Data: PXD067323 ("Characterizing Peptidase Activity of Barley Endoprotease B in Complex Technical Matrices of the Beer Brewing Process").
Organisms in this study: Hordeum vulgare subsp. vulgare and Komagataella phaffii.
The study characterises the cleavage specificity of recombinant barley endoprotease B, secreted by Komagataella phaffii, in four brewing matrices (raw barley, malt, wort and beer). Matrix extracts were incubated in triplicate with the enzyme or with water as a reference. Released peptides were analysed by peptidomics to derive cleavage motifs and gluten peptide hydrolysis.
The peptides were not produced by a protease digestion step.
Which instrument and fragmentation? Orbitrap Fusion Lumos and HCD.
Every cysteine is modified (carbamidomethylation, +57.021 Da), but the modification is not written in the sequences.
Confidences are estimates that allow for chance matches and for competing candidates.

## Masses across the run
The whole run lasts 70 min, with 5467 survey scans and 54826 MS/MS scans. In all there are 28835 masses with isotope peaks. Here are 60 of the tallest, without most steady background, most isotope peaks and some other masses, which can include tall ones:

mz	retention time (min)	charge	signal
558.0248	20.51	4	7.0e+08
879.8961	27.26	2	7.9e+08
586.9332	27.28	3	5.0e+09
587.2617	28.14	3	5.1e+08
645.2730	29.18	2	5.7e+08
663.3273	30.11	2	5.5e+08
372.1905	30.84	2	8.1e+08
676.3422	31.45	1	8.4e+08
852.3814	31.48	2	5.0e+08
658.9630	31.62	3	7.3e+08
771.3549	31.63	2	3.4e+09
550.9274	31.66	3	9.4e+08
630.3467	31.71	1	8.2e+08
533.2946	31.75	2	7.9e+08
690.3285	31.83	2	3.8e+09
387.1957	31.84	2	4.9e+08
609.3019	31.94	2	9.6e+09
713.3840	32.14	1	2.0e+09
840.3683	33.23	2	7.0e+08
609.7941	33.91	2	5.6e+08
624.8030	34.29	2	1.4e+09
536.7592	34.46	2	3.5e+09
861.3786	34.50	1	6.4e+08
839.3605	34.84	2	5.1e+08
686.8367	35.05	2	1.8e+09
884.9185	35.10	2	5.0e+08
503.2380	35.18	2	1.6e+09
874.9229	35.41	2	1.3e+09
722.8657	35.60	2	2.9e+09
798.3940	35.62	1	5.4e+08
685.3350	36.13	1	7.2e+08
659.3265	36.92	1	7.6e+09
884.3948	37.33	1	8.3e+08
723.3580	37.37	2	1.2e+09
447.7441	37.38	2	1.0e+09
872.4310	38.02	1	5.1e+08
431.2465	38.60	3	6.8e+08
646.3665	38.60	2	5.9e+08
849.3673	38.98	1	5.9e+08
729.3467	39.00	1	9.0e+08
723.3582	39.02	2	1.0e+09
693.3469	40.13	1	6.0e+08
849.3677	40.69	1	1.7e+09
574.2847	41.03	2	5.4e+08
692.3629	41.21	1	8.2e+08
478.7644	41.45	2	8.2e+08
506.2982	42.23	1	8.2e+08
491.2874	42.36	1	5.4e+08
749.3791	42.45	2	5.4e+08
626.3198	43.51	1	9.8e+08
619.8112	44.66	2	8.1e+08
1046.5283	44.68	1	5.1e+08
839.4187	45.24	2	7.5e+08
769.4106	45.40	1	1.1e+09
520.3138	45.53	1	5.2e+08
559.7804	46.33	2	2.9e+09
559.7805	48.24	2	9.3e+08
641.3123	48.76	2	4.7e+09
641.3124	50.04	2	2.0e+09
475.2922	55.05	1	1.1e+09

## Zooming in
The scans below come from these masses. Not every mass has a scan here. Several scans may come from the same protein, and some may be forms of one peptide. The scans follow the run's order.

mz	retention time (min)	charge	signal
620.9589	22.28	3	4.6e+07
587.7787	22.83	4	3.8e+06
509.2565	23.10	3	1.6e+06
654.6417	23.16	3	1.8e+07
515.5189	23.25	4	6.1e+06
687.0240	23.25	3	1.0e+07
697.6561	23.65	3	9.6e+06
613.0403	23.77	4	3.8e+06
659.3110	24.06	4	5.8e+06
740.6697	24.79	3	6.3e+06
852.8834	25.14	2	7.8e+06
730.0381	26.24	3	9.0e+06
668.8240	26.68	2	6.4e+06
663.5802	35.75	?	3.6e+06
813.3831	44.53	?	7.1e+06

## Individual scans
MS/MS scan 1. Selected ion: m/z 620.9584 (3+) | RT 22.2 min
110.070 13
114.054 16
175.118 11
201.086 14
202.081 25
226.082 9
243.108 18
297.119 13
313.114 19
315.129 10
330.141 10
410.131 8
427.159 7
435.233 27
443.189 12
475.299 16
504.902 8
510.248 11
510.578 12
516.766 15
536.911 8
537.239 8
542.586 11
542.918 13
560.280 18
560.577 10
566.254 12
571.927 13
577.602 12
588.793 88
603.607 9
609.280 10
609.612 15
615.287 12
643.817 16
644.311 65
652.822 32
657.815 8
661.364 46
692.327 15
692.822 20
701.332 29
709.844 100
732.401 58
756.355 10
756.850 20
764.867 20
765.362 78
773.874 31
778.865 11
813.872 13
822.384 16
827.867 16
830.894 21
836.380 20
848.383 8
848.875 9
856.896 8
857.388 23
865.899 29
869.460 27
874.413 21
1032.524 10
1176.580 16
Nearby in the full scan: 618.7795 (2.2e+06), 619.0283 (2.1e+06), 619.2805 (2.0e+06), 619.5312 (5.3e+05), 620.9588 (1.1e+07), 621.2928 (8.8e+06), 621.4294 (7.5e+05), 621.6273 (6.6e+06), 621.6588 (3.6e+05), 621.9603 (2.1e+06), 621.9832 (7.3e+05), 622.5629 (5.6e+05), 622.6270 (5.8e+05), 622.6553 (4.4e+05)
Interpretation: (+42.01)-ASNQNQGSYHAGETKAR (prob. 99%)
Protein: Late embryogenesis abundant protein (LEA3, B5TWC9, Hordeum vulgare)
Labelled peaks:
mz,ion
709.844,y13^2
588.793,y11^2
765.362,y14-NH3^2
644.311,y12-NH3^2
732.401,y7
661.364,y6
652.822,y12^2
773.874,y14^2
865.899,y16-NH3^2
701.332,y13-NH3^2
869.460,y8
435.233,y8^2
202.081,internal SN
874.413,y16^2
830.894,y15^2
764.867,y14-H2O^2
243.108,internal NQ
560.280,y10^2
643.817,y12-H2O^2
822.384,y15-NH3^2
1176.580,y11
114.054,b1
475.299,y4
516.766,y9^2
201.086,b2
297.119,b3-H2O
110.070,imm H
615.287,parent-NH3^3
443.189,b4
175.118,y1
315.129,b3
330.141,internal SNQ
1032.524,y9

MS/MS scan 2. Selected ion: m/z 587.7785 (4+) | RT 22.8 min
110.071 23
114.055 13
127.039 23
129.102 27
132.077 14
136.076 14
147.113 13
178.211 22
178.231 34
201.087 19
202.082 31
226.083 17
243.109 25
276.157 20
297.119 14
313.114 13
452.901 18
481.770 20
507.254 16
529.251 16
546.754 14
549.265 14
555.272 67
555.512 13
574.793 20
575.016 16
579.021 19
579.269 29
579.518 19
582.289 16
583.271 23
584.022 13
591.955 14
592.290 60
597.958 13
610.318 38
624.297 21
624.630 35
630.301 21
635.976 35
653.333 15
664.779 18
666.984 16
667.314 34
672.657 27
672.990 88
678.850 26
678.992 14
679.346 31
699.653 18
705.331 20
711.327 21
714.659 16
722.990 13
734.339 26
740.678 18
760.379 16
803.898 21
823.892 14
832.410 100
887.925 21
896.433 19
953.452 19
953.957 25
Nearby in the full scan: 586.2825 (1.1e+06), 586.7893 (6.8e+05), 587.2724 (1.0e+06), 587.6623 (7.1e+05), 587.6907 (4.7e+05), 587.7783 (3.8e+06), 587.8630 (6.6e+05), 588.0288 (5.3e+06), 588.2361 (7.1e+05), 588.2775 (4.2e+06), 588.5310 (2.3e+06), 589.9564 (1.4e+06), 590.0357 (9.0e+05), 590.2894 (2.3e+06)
Compared with scan 1, this peptide measures about 487.23 Da heavier. Recurring here: that scan's b1 and b2. Shifted by that mass, divided by the ion's charge: that scan's y8^2 to 678.850 (y12^2 here), y9^2 to 760.379 (y13^2 here), y10^2 to 803.898 (y14^2 here), y11^2 to 832.410 (y15^2 here), y12^2 to 896.433 (y16^2 here).
Interpretation: (+42.01)-ASNQNQGSYHAGETKARTEEK (prob. 99%)
Protein: Late embryogenesis abundant protein (LEA3, B5TWC9, Hordeum vulgare)
Labelled peaks:
mz,ion
832.410,y15^2
555.272,y15^3
610.318,y11^2
635.976,y17^3
679.346,y12^2 iso1
129.102,y1-H2O
678.850,y12^2
953.957,y17^2 iso1
110.071,imm H
583.271,parent-H2O^4
887.925,y16-NH3^2
803.898,y14^2
574.793,y10^2
481.770,y8^2
276.157,y2
201.087,b2
953.452,y17^2
896.433,y16^2
452.901,y12^3
507.254,y13^3
760.379,y13^2
297.119,b3-H2O
136.076,imm Y
823.892,y15-NH3^2
114.055,b1
597.958,y16^3
147.113,y1

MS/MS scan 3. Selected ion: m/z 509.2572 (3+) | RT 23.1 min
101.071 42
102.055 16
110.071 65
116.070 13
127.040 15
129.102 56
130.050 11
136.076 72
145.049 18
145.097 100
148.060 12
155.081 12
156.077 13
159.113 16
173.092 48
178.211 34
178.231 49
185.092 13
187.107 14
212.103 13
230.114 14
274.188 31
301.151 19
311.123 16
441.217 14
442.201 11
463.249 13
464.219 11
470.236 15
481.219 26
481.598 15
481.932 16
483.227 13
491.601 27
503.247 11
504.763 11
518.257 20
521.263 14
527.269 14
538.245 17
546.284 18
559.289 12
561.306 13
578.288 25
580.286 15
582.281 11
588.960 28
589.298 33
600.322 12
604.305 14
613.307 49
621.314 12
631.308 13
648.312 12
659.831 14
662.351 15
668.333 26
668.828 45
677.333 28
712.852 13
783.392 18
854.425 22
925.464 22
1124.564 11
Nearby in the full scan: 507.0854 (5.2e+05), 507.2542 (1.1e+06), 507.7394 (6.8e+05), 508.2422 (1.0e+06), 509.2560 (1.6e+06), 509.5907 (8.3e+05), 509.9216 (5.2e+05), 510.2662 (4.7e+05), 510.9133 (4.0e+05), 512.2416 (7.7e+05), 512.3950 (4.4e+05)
Interpretation: TAQTAQAAKDKTYE (prob. 99%)
Protein: Late embryogenesis abundant protein (LEA3, B5TWC9, Hordeum vulgare)
Labelled peaks:
mz,ion
145.097,a2
136.076,imm Y
613.307,y11^2
173.092,b2
668.828,y12-NH3^2
101.071,imm Q
677.333,y12^2
668.333,y12-H2O^2
854.425,y7
925.464,y8
518.257,y9-H2O^2
301.151,b3
783.392,y6
102.055,imm E
311.123,y2
604.305,y11-H2O^2
230.114,internal QT
527.269,y9^2
712.852,y13^2
212.103,internal QT-H2O
155.081,b2-H2O
148.060,y1
130.050,y1-H2O
1124.564,y10
503.247,parent-H2O^3

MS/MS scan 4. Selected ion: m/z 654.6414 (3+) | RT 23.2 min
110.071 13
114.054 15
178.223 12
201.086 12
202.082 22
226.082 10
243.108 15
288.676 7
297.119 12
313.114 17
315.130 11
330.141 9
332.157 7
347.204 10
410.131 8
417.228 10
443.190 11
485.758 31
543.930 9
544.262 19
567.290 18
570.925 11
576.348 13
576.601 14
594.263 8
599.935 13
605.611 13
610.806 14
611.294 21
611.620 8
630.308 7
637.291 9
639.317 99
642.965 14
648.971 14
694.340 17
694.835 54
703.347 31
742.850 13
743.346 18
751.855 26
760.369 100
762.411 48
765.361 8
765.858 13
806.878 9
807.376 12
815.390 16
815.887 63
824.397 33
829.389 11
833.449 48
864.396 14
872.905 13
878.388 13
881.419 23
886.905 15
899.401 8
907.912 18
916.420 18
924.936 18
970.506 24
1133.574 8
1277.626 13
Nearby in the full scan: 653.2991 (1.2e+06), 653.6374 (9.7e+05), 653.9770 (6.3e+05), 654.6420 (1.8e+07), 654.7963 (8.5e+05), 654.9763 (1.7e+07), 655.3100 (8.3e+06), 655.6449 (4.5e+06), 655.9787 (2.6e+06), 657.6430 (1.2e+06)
Against scan 1, this peptide measures about 101.05 Da heavier. Shared peaks include scan 1's b1, b2, b3 and b4. Moved by the same mass, divided by the ion's charge: scan 1's y4 to 576.348 (y5 here), y6 to 762.411 (y7 here), y7 to 833.449 (y8 here), y8 to 970.506 (y9 here), y8^2 to 485.758 (y9^2 here).
Interpretation: (+42.01)-ASNQNQGSYHAGETKART (prob. 99%)
Protein: Late embryogenesis abundant protein (LEA3, B5TWC9, Hordeum vulgare)
Labelled peaks:
mz,ion
760.369,y14^2
639.317,y12^2
815.887,y15-NH3^2
694.835,y13-NH3^2
762.411,y7
833.449,y8
824.397,y15^2
703.347,y13^2
485.758,y9^2
751.855,y14-NH3^2
970.506,y9
881.419,y16^2
202.082,internal SN
924.936,y17^2
567.290,y10^2
916.420,y17-NH3^2
694.340,y13-H2O^2
815.390,y15-H2O^2
114.054,b1
243.108,internal NQ
610.806,y11^2
648.971,parent-NH3^3
576.348,y5
872.905,y16-NH3^2
110.071,imm H
1277.626,y12
297.119,b3-H2O
201.086,b2
443.190,b4
315.130,b3
347.204,y3
417.228,y8^2
330.141,internal SNQ
1133.574,y10
630.308,y12-H2O^2
288.676,y5^2

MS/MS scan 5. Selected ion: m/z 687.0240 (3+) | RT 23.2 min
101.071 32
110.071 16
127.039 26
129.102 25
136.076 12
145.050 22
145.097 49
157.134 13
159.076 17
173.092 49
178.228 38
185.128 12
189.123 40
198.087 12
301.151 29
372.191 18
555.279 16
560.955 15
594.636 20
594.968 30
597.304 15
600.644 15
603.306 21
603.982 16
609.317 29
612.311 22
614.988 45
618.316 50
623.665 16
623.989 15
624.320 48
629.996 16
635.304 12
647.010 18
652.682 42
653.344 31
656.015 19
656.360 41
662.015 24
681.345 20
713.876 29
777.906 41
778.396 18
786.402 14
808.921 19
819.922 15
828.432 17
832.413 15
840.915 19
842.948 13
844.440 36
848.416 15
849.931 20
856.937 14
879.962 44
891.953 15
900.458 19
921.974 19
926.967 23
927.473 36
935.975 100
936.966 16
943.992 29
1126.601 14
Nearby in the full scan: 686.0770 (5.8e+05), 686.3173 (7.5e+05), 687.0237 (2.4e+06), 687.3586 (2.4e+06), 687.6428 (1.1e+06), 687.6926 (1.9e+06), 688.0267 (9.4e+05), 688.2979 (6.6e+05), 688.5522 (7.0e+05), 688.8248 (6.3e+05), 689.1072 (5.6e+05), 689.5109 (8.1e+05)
Interpretation: TAQAAKERAAQGKDQTGSALG (prob. 99%)
Protein: Late embryogenesis abundant protein (LEA3, B5TWC9, Hordeum vulgare)
Labelled peaks:
mz,ion
935.975,b19^2
173.092,b2
145.097,a2
879.962,y18^2
777.906,b15^2
656.360,b13^2
189.123,y2
844.440,y17^2
927.473,b19-NH3^2
101.071,imm Q
653.344,y20^3
943.992,y19^2
301.151,b3
713.876,b14^2
926.967,b19-H2O^2
681.345,parent-NH3^3
900.458,b18^2
808.921,y16^2
372.191,b4
159.076,internal TG
828.432,b16^2
891.953,b18-NH3^2
848.416,b17-NH3^2
819.922,b16-NH3^2
1126.601,b11
856.937,b17^2
157.134,internal AL-CO
185.128,internal AL

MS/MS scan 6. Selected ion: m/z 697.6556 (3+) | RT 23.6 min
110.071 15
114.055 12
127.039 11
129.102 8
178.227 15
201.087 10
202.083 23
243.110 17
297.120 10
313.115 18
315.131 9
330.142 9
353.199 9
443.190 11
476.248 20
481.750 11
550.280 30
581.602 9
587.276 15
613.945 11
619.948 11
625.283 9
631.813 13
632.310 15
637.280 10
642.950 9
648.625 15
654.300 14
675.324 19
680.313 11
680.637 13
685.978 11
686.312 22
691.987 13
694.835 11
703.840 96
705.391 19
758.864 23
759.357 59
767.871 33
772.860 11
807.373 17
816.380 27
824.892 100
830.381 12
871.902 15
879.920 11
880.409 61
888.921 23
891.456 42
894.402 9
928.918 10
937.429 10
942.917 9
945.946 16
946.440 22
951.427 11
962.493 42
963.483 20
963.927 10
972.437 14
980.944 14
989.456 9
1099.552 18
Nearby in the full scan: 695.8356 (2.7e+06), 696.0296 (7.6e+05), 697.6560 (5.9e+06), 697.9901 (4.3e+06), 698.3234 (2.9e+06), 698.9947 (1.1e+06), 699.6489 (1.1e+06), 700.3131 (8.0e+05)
Against scan 4, the neutral mass is about 129.04 Da heavier. Recurring here: scan 4's b1, b2, b3 and b4. Moved by the same mass, divided by the ion's charge: scan 4's y3 to 476.248 (y4 here), y5 to 705.391 (y6 here), y5^2 to 353.199 (y6^2 here), y7 to 891.456 (y8 here), y8 to 962.493 (y9 here).
Interpretation: (+42.01)-ASNQNQGSYHAGETKARTE (prob. 99%)
Protein: Late embryogenesis abundant protein (LEA3, B5TWC9, Hordeum vulgare)
Labelled peaks:
mz,ion
824.892,y15^2
703.840,y13^2
880.409,y16-NH3^2
759.357,y14-NH3^2
962.493,y9
891.456,y8
767.871,y14^2
550.280,y10^2
816.380,y15-NH3^2
888.921,y16^2
202.083,internal SN
758.864,y14-H2O^2
946.440,y17^2 iso1
476.248,y4
705.391,y6
675.324,y12^2
1099.552,y10
243.110,internal NQ
945.946,y17^2
632.310,y11^2 iso1
110.071,imm H
980.944,y18-NH3^2
631.813,y11^2
691.987,parent-NH3^3
114.055,b1
481.750,y9^2
443.190,b4
879.920,y16-H2O^2
694.835,y13-H2O^2
937.429,y17-NH3^2
297.120,b3-H2O
201.087,b2
989.456,y18^2
315.131,b3
353.199,y6^2
330.142,internal SNQ

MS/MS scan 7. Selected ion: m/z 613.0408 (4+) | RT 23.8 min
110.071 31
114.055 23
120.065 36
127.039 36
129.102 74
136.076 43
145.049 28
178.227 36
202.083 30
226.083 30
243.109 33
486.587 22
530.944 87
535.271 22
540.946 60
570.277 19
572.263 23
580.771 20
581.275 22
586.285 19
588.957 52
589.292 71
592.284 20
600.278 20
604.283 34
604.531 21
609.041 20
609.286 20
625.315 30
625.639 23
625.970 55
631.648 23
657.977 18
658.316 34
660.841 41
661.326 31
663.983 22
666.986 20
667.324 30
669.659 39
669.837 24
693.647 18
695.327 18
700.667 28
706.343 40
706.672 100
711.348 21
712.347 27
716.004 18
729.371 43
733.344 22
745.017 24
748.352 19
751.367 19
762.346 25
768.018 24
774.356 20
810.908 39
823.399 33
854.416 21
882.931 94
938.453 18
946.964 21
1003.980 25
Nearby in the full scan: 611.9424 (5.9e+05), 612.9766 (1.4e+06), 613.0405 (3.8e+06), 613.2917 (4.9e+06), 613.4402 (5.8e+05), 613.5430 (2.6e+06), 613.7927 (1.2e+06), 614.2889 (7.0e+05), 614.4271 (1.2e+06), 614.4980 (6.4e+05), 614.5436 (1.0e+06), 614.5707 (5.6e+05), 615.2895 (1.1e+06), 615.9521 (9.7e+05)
Relative to scan 2, this peptide measures about 101.05 Da heavier. The peaks in common include that scan's b1. Shifted by that mass, divided by the ion's charge: scan 2's y10^2 to 625.315 (y11^2 here), y11^2 to 660.841 (y12^2 here), y12^2 to 729.371 (y13^2 here), y12^3 to 486.587 (y13^3 here), y13^2 to 810.908 (y14^2 here).
Interpretation: (+42.01)-ASNQNQGSYHAGETKARTEEKT (prob. 99%)
Protein: Late embryogenesis abundant protein (LEA3, B5TWC9, Hordeum vulgare)
Labelled peaks:
mz,ion
882.931,y16^2
589.292,y5-H2O
540.946,y14^3
588.957,y16^3
729.371,y13^2
136.076,imm Y
660.841,y12^2
810.908,y14^2
669.659,y18^3
120.065,y1
110.071,imm H
625.315,y11^2
712.347,y19^3
1003.980,y18^2
114.055,b1
631.648,y17^3
486.587,y13^3
854.416,y15^2
946.964,y17^2
938.453,y17-NH3^2

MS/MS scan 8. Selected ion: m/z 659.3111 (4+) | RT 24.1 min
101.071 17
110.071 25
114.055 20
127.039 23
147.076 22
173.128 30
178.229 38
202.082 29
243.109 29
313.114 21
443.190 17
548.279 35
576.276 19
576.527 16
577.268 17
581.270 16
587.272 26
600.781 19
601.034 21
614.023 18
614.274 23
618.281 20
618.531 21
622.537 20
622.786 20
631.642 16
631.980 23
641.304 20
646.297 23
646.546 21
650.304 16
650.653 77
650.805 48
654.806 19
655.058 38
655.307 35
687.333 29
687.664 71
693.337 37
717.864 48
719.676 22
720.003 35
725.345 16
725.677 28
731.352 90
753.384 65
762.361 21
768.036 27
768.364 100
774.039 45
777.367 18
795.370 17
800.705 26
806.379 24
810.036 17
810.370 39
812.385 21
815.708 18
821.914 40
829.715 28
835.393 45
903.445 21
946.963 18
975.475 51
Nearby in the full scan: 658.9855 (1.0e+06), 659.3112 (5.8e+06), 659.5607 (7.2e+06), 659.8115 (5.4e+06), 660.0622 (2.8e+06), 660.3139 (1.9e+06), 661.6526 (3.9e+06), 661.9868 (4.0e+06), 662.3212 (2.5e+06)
Against scan 7, the neutral mass is about 185.08 Da heavier. Recurring here: scan 7's b1. Moved by the same mass, divided by the ion's charge: that scan's y11^2 to 717.864 (y13^2 here), y12^2 to 753.384 (y14^2 here), y13^2 to 821.914 (y15^2 here), y13^3 to 548.279 (y15^3 here), y14^2 to 903.445 (y16^2 here).
Interpretation: (+42.01)-ASNQNQGSYHAGETKARTEEKTGQ (prob. 99%)
Protein: Late embryogenesis abundant protein (LEA3, B5TWC9, Hordeum vulgare)
Labelled peaks:
mz,ion
731.352,y20^3
650.653,y18^3
753.384,y14^2
975.475,y18^2
717.864,y13^2
774.039,y21^3
821.914,y15^2
655.058,parent-NH3^4
693.337,y19^3
548.279,y15^3
655.307,parent-NH3^4 iso1
110.071,imm H
631.980,y17^3 iso1
147.076,y1
903.445,y16^2
114.055,b1
654.806,parent-H2O^4
777.367,b21^3
946.963,y17^2
101.071,imm Q
443.190,b4
631.642,y17^3

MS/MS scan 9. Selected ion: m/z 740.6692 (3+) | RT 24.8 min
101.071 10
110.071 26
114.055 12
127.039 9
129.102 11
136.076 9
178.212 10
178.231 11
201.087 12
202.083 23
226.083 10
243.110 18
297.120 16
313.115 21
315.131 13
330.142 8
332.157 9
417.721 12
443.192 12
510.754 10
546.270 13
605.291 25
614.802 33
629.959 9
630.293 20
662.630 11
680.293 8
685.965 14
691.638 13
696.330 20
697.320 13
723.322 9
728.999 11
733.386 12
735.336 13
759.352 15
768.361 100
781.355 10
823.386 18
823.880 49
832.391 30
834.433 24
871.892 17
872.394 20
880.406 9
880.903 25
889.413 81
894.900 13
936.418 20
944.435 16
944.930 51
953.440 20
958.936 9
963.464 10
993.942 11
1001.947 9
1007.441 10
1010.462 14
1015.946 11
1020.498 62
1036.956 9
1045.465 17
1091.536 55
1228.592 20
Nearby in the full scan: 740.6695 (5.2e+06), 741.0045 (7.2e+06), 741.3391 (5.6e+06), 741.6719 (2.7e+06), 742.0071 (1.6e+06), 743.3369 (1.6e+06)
Compared with scan 2, this peptide measures about 128.10 Da lighter. Shared peaks include that scan's b1 and b2. Shifted by that mass, divided by the ion's charge: that scan's y8^2 to 417.721 (y7^2 here), y10^2 to 510.754 (y9^2 here), y11^2 to 546.270 (y10^2 here), y12^2 to 614.802 (y11^2 here), y13^2 to 696.330 (y12^2 here).
Interpretation: (+42.01)-ASNQNQGSYHAGETKARTEE (prob. 99%)
Protein: Late embryogenesis abundant protein (LEA3, B5TWC9, Hordeum vulgare)
Labelled peaks:
mz,ion
768.361,y14^2
889.413,y16^2
1020.498,y9
1091.536,y10
944.930,y17-NH3^2
823.880,y15-NH3^2
614.802,y11^2
832.391,y15^2
110.071,imm H
605.291,y5
880.903,y16-NH3^2
834.433,y7
202.083,internal SN
1228.592,y11
953.440,y17^2
696.330,y12^2
243.110,internal NQ
823.386,y15-H2O^2
1045.465,y19-NH3^2
297.120,b3-H2O
944.435,y17-H2O^2
759.352,y14-H2O^2
1010.462,y18^2
315.131,b3
546.270,y10^2
114.055,b1
417.721,y7^2
201.087,b2
733.386,y6
443.192,b4
510.754,y9^2
101.071,imm Q
963.464,y8
1001.947,y18-NH3^2
136.076,imm Y
880.406,y16-H2O^2
330.142,internal SNQ

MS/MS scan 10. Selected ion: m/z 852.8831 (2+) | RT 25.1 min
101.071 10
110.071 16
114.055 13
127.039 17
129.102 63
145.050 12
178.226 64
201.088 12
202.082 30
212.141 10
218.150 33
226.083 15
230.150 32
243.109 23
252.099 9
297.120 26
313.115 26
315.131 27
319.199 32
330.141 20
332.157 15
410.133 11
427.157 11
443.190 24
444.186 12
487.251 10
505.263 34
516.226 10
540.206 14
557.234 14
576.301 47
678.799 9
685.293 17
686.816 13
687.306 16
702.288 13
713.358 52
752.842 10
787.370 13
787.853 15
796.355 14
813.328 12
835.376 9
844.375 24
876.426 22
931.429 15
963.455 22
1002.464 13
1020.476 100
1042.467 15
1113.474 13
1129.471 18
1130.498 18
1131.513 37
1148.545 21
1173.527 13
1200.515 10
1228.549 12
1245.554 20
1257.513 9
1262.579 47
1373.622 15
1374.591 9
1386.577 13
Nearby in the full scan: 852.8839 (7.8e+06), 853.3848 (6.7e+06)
Against scan 1, the neutral mass is about 156.10 Da lighter. Recurring here: scan 1's b1, b2, b3 and b4. Moved by the same mass: scan 1's y4 to 319.199 (y3 here), y6 to 505.263 (y5 here), y7 to 576.301 (y6 here), y8 to 713.358 (y7 here), y9 to 876.426 (y8 here).
Interpretation: (+42.01)-ASNQNQGSYHAGETKA (prob. 99%)
Protein: Late embryogenesis abundant protein (LEA3, B5TWC9, Hordeum vulgare)
Labelled peaks:
mz,ion
1020.476,y10
713.358,y7
576.301,y6
1262.579,y12
1131.513,y11-NH3
505.263,y5
218.150,y2
230.150,internal TK
319.199,y3
202.082,internal SN
315.131,b3
297.120,b3-H2O
844.375,parent-NH3^2
443.190,b4
243.109,internal NQ
876.426,y8
963.455,y9
1148.545,y11
1245.554,y12-NH3
330.141,internal SNQ
1129.471,b10
685.293,b6
110.071,imm H
687.306,y13-NH3^2
1373.622,y13-NH3
787.853,y15-NH3^2
540.206,b5-NH3
557.234,b5
796.355,y15^2
1002.464,y10-H2O
1386.577,b13
114.055,b1
686.816,y13-H2O^2
201.088,b2
444.186,internal SNQN
487.251,y5-H2O
212.141,internal TK-H2O
101.071,imm Q
1200.515,b11
752.842,y14^2

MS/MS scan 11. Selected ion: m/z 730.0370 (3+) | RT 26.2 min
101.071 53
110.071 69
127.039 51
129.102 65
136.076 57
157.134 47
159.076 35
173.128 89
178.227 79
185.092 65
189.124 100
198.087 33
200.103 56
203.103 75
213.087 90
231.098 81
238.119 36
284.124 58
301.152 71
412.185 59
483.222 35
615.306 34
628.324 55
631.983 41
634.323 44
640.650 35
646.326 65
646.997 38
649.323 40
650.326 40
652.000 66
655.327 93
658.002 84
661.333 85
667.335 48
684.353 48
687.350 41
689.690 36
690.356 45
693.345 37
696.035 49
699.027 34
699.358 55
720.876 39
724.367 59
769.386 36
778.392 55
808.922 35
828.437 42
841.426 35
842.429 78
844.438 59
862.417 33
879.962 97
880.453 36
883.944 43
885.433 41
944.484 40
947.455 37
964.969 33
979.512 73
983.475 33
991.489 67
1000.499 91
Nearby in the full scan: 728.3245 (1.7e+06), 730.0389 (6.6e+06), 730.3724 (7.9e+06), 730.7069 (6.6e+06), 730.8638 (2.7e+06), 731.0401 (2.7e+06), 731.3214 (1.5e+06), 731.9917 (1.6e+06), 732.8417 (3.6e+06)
Relative to scan 5, the neutral mass is about 129.04 Da heavier. The peaks in common include scan 5's y2, y16^2, y17^2 and y18^2. Shifted by that mass, divided by the ion's charge: scan 5's b13^2 to 720.876 (b14^2 here), b14^2 to 778.392 (b15^2 here), b15^2 to 842.429 (b16^2 here), b18^2 to 964.969 (b19^2 here), b19^2 to 1000.499 (b20^2 here).
Interpretation: ETAQAAKERAAQGKDQTGSALG (prob. 90%)
Protein: Late embryogenesis abundant protein (LEA3, B5TWC9, Hordeum vulgare)
Labelled peaks:
mz,ion
189.124,y2
879.962,y18^2
1000.499,b20^2
213.087,b2-H2O
231.098,b2
842.429,b16^2
203.103,a2
979.512,y20^2
301.152,internal TAQ
991.489,b20-H2O^2
412.185,b4-H2O
844.438,y17^2
724.367,parent-NH3^3
284.124,b3-H2O
778.392,b15^2
628.324,b12^2
101.071,imm Q
883.944,b17-H2O^2
720.876,b14^2
769.386,b15-H2O^2
808.922,y16^2
483.222,b5-H2O
615.306,y7-H2O
964.969,b19^2

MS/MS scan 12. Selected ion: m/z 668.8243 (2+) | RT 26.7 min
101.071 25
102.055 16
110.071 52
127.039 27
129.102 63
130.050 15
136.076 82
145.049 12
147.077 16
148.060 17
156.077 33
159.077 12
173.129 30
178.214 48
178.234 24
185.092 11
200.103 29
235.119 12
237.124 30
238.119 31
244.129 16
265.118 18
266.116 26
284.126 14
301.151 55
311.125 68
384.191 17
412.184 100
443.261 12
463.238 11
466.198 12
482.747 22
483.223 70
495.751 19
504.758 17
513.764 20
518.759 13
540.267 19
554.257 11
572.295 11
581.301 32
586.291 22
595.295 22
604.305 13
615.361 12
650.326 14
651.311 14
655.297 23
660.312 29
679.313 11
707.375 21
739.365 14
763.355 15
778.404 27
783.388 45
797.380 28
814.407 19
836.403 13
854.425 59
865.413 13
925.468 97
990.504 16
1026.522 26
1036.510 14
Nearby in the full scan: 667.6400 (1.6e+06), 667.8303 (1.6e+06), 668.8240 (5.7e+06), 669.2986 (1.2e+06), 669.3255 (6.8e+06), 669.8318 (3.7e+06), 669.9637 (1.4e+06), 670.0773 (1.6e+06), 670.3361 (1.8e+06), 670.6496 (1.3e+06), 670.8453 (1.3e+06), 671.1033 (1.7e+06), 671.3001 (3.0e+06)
Relative to scan 3, the neutral mass is about 189.12 Da lighter. Shared peaks include scan 3's y1, y2, y6 and y7.
Interpretation: (-17.03)-QTAQAAKDKTYE (prob. 99%)
Protein: Late embryogenesis abundant protein (LEA3, B5TWC9, Hordeum vulgare)
Labelled peaks:
mz,ion
412.184,b4
925.468,b9
136.076,imm Y
483.223,b5
311.125,y2
854.425,y7
301.151,internal TAQ
783.388,y6
237.124,internal TY-CO
660.312,parent-NH3^2
200.103,internal AQ
797.380,b8
1026.522,b10
266.116,b3-H2O
101.071,imm Q
655.297,y5
586.291,b11-H2O^2
595.295,b11^2
513.764,b10^2
540.267,y4
265.118,internal TY
148.060,y1
504.758,b10-H2O^2
244.129,internal KD
102.055,imm E
130.050,y1-H2O
284.126,b3
604.305,y11-H2O^2
466.198,b5-NH3
443.261,internal AKDK
185.092,a2
463.238,b9^2
554.257,b6

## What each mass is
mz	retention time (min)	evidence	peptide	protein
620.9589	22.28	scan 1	(+42.01)-ASNQNQGSYHAGETKAR	LEA3
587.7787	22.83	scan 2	(+42.01)-ASNQNQGSYHAGETKARTEEK	LEA3
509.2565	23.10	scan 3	TAQTAQAAKDKTYE	LEA3
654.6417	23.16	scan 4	(+42.01)-ASNQNQGSYHAGETKART	LEA3
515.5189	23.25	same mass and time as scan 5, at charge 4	TAQAAKERAAQGKDQTGSALG	LEA3
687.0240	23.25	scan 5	TAQAAKERAAQGKDQTGSALG	LEA3
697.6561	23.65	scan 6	(+42.01)-ASNQNQGSYHAGETKARTE	LEA3
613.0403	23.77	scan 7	(+42.01)-ASNQNQGSYHAGETKARTEEKT	LEA3
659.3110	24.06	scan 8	(+42.01)-ASNQNQGSYHAGETKARTEEKTGQ	LEA3
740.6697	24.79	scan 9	(+42.01)-ASNQNQGSYHAGETKARTEE	LEA3
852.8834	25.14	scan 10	(+42.01)-ASNQNQGSYHAGETKA	LEA3
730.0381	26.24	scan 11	ETAQAAKERAAQGKDQTGSALG	LEA3
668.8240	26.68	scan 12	(-17.03)-QTAQAAKDKTYE	LEA3
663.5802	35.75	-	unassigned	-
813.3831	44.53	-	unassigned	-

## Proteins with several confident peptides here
- Scans 1, 2, 3, 4, 5, 6, 7, 8, 9, 10, 11 and 12: 12 peptides of Late embryogenesis abundant protein (LEA3, B5TWC9, Hordeum vulgare). These scans cover residues 2-25 and 74-108 of its 214 residues.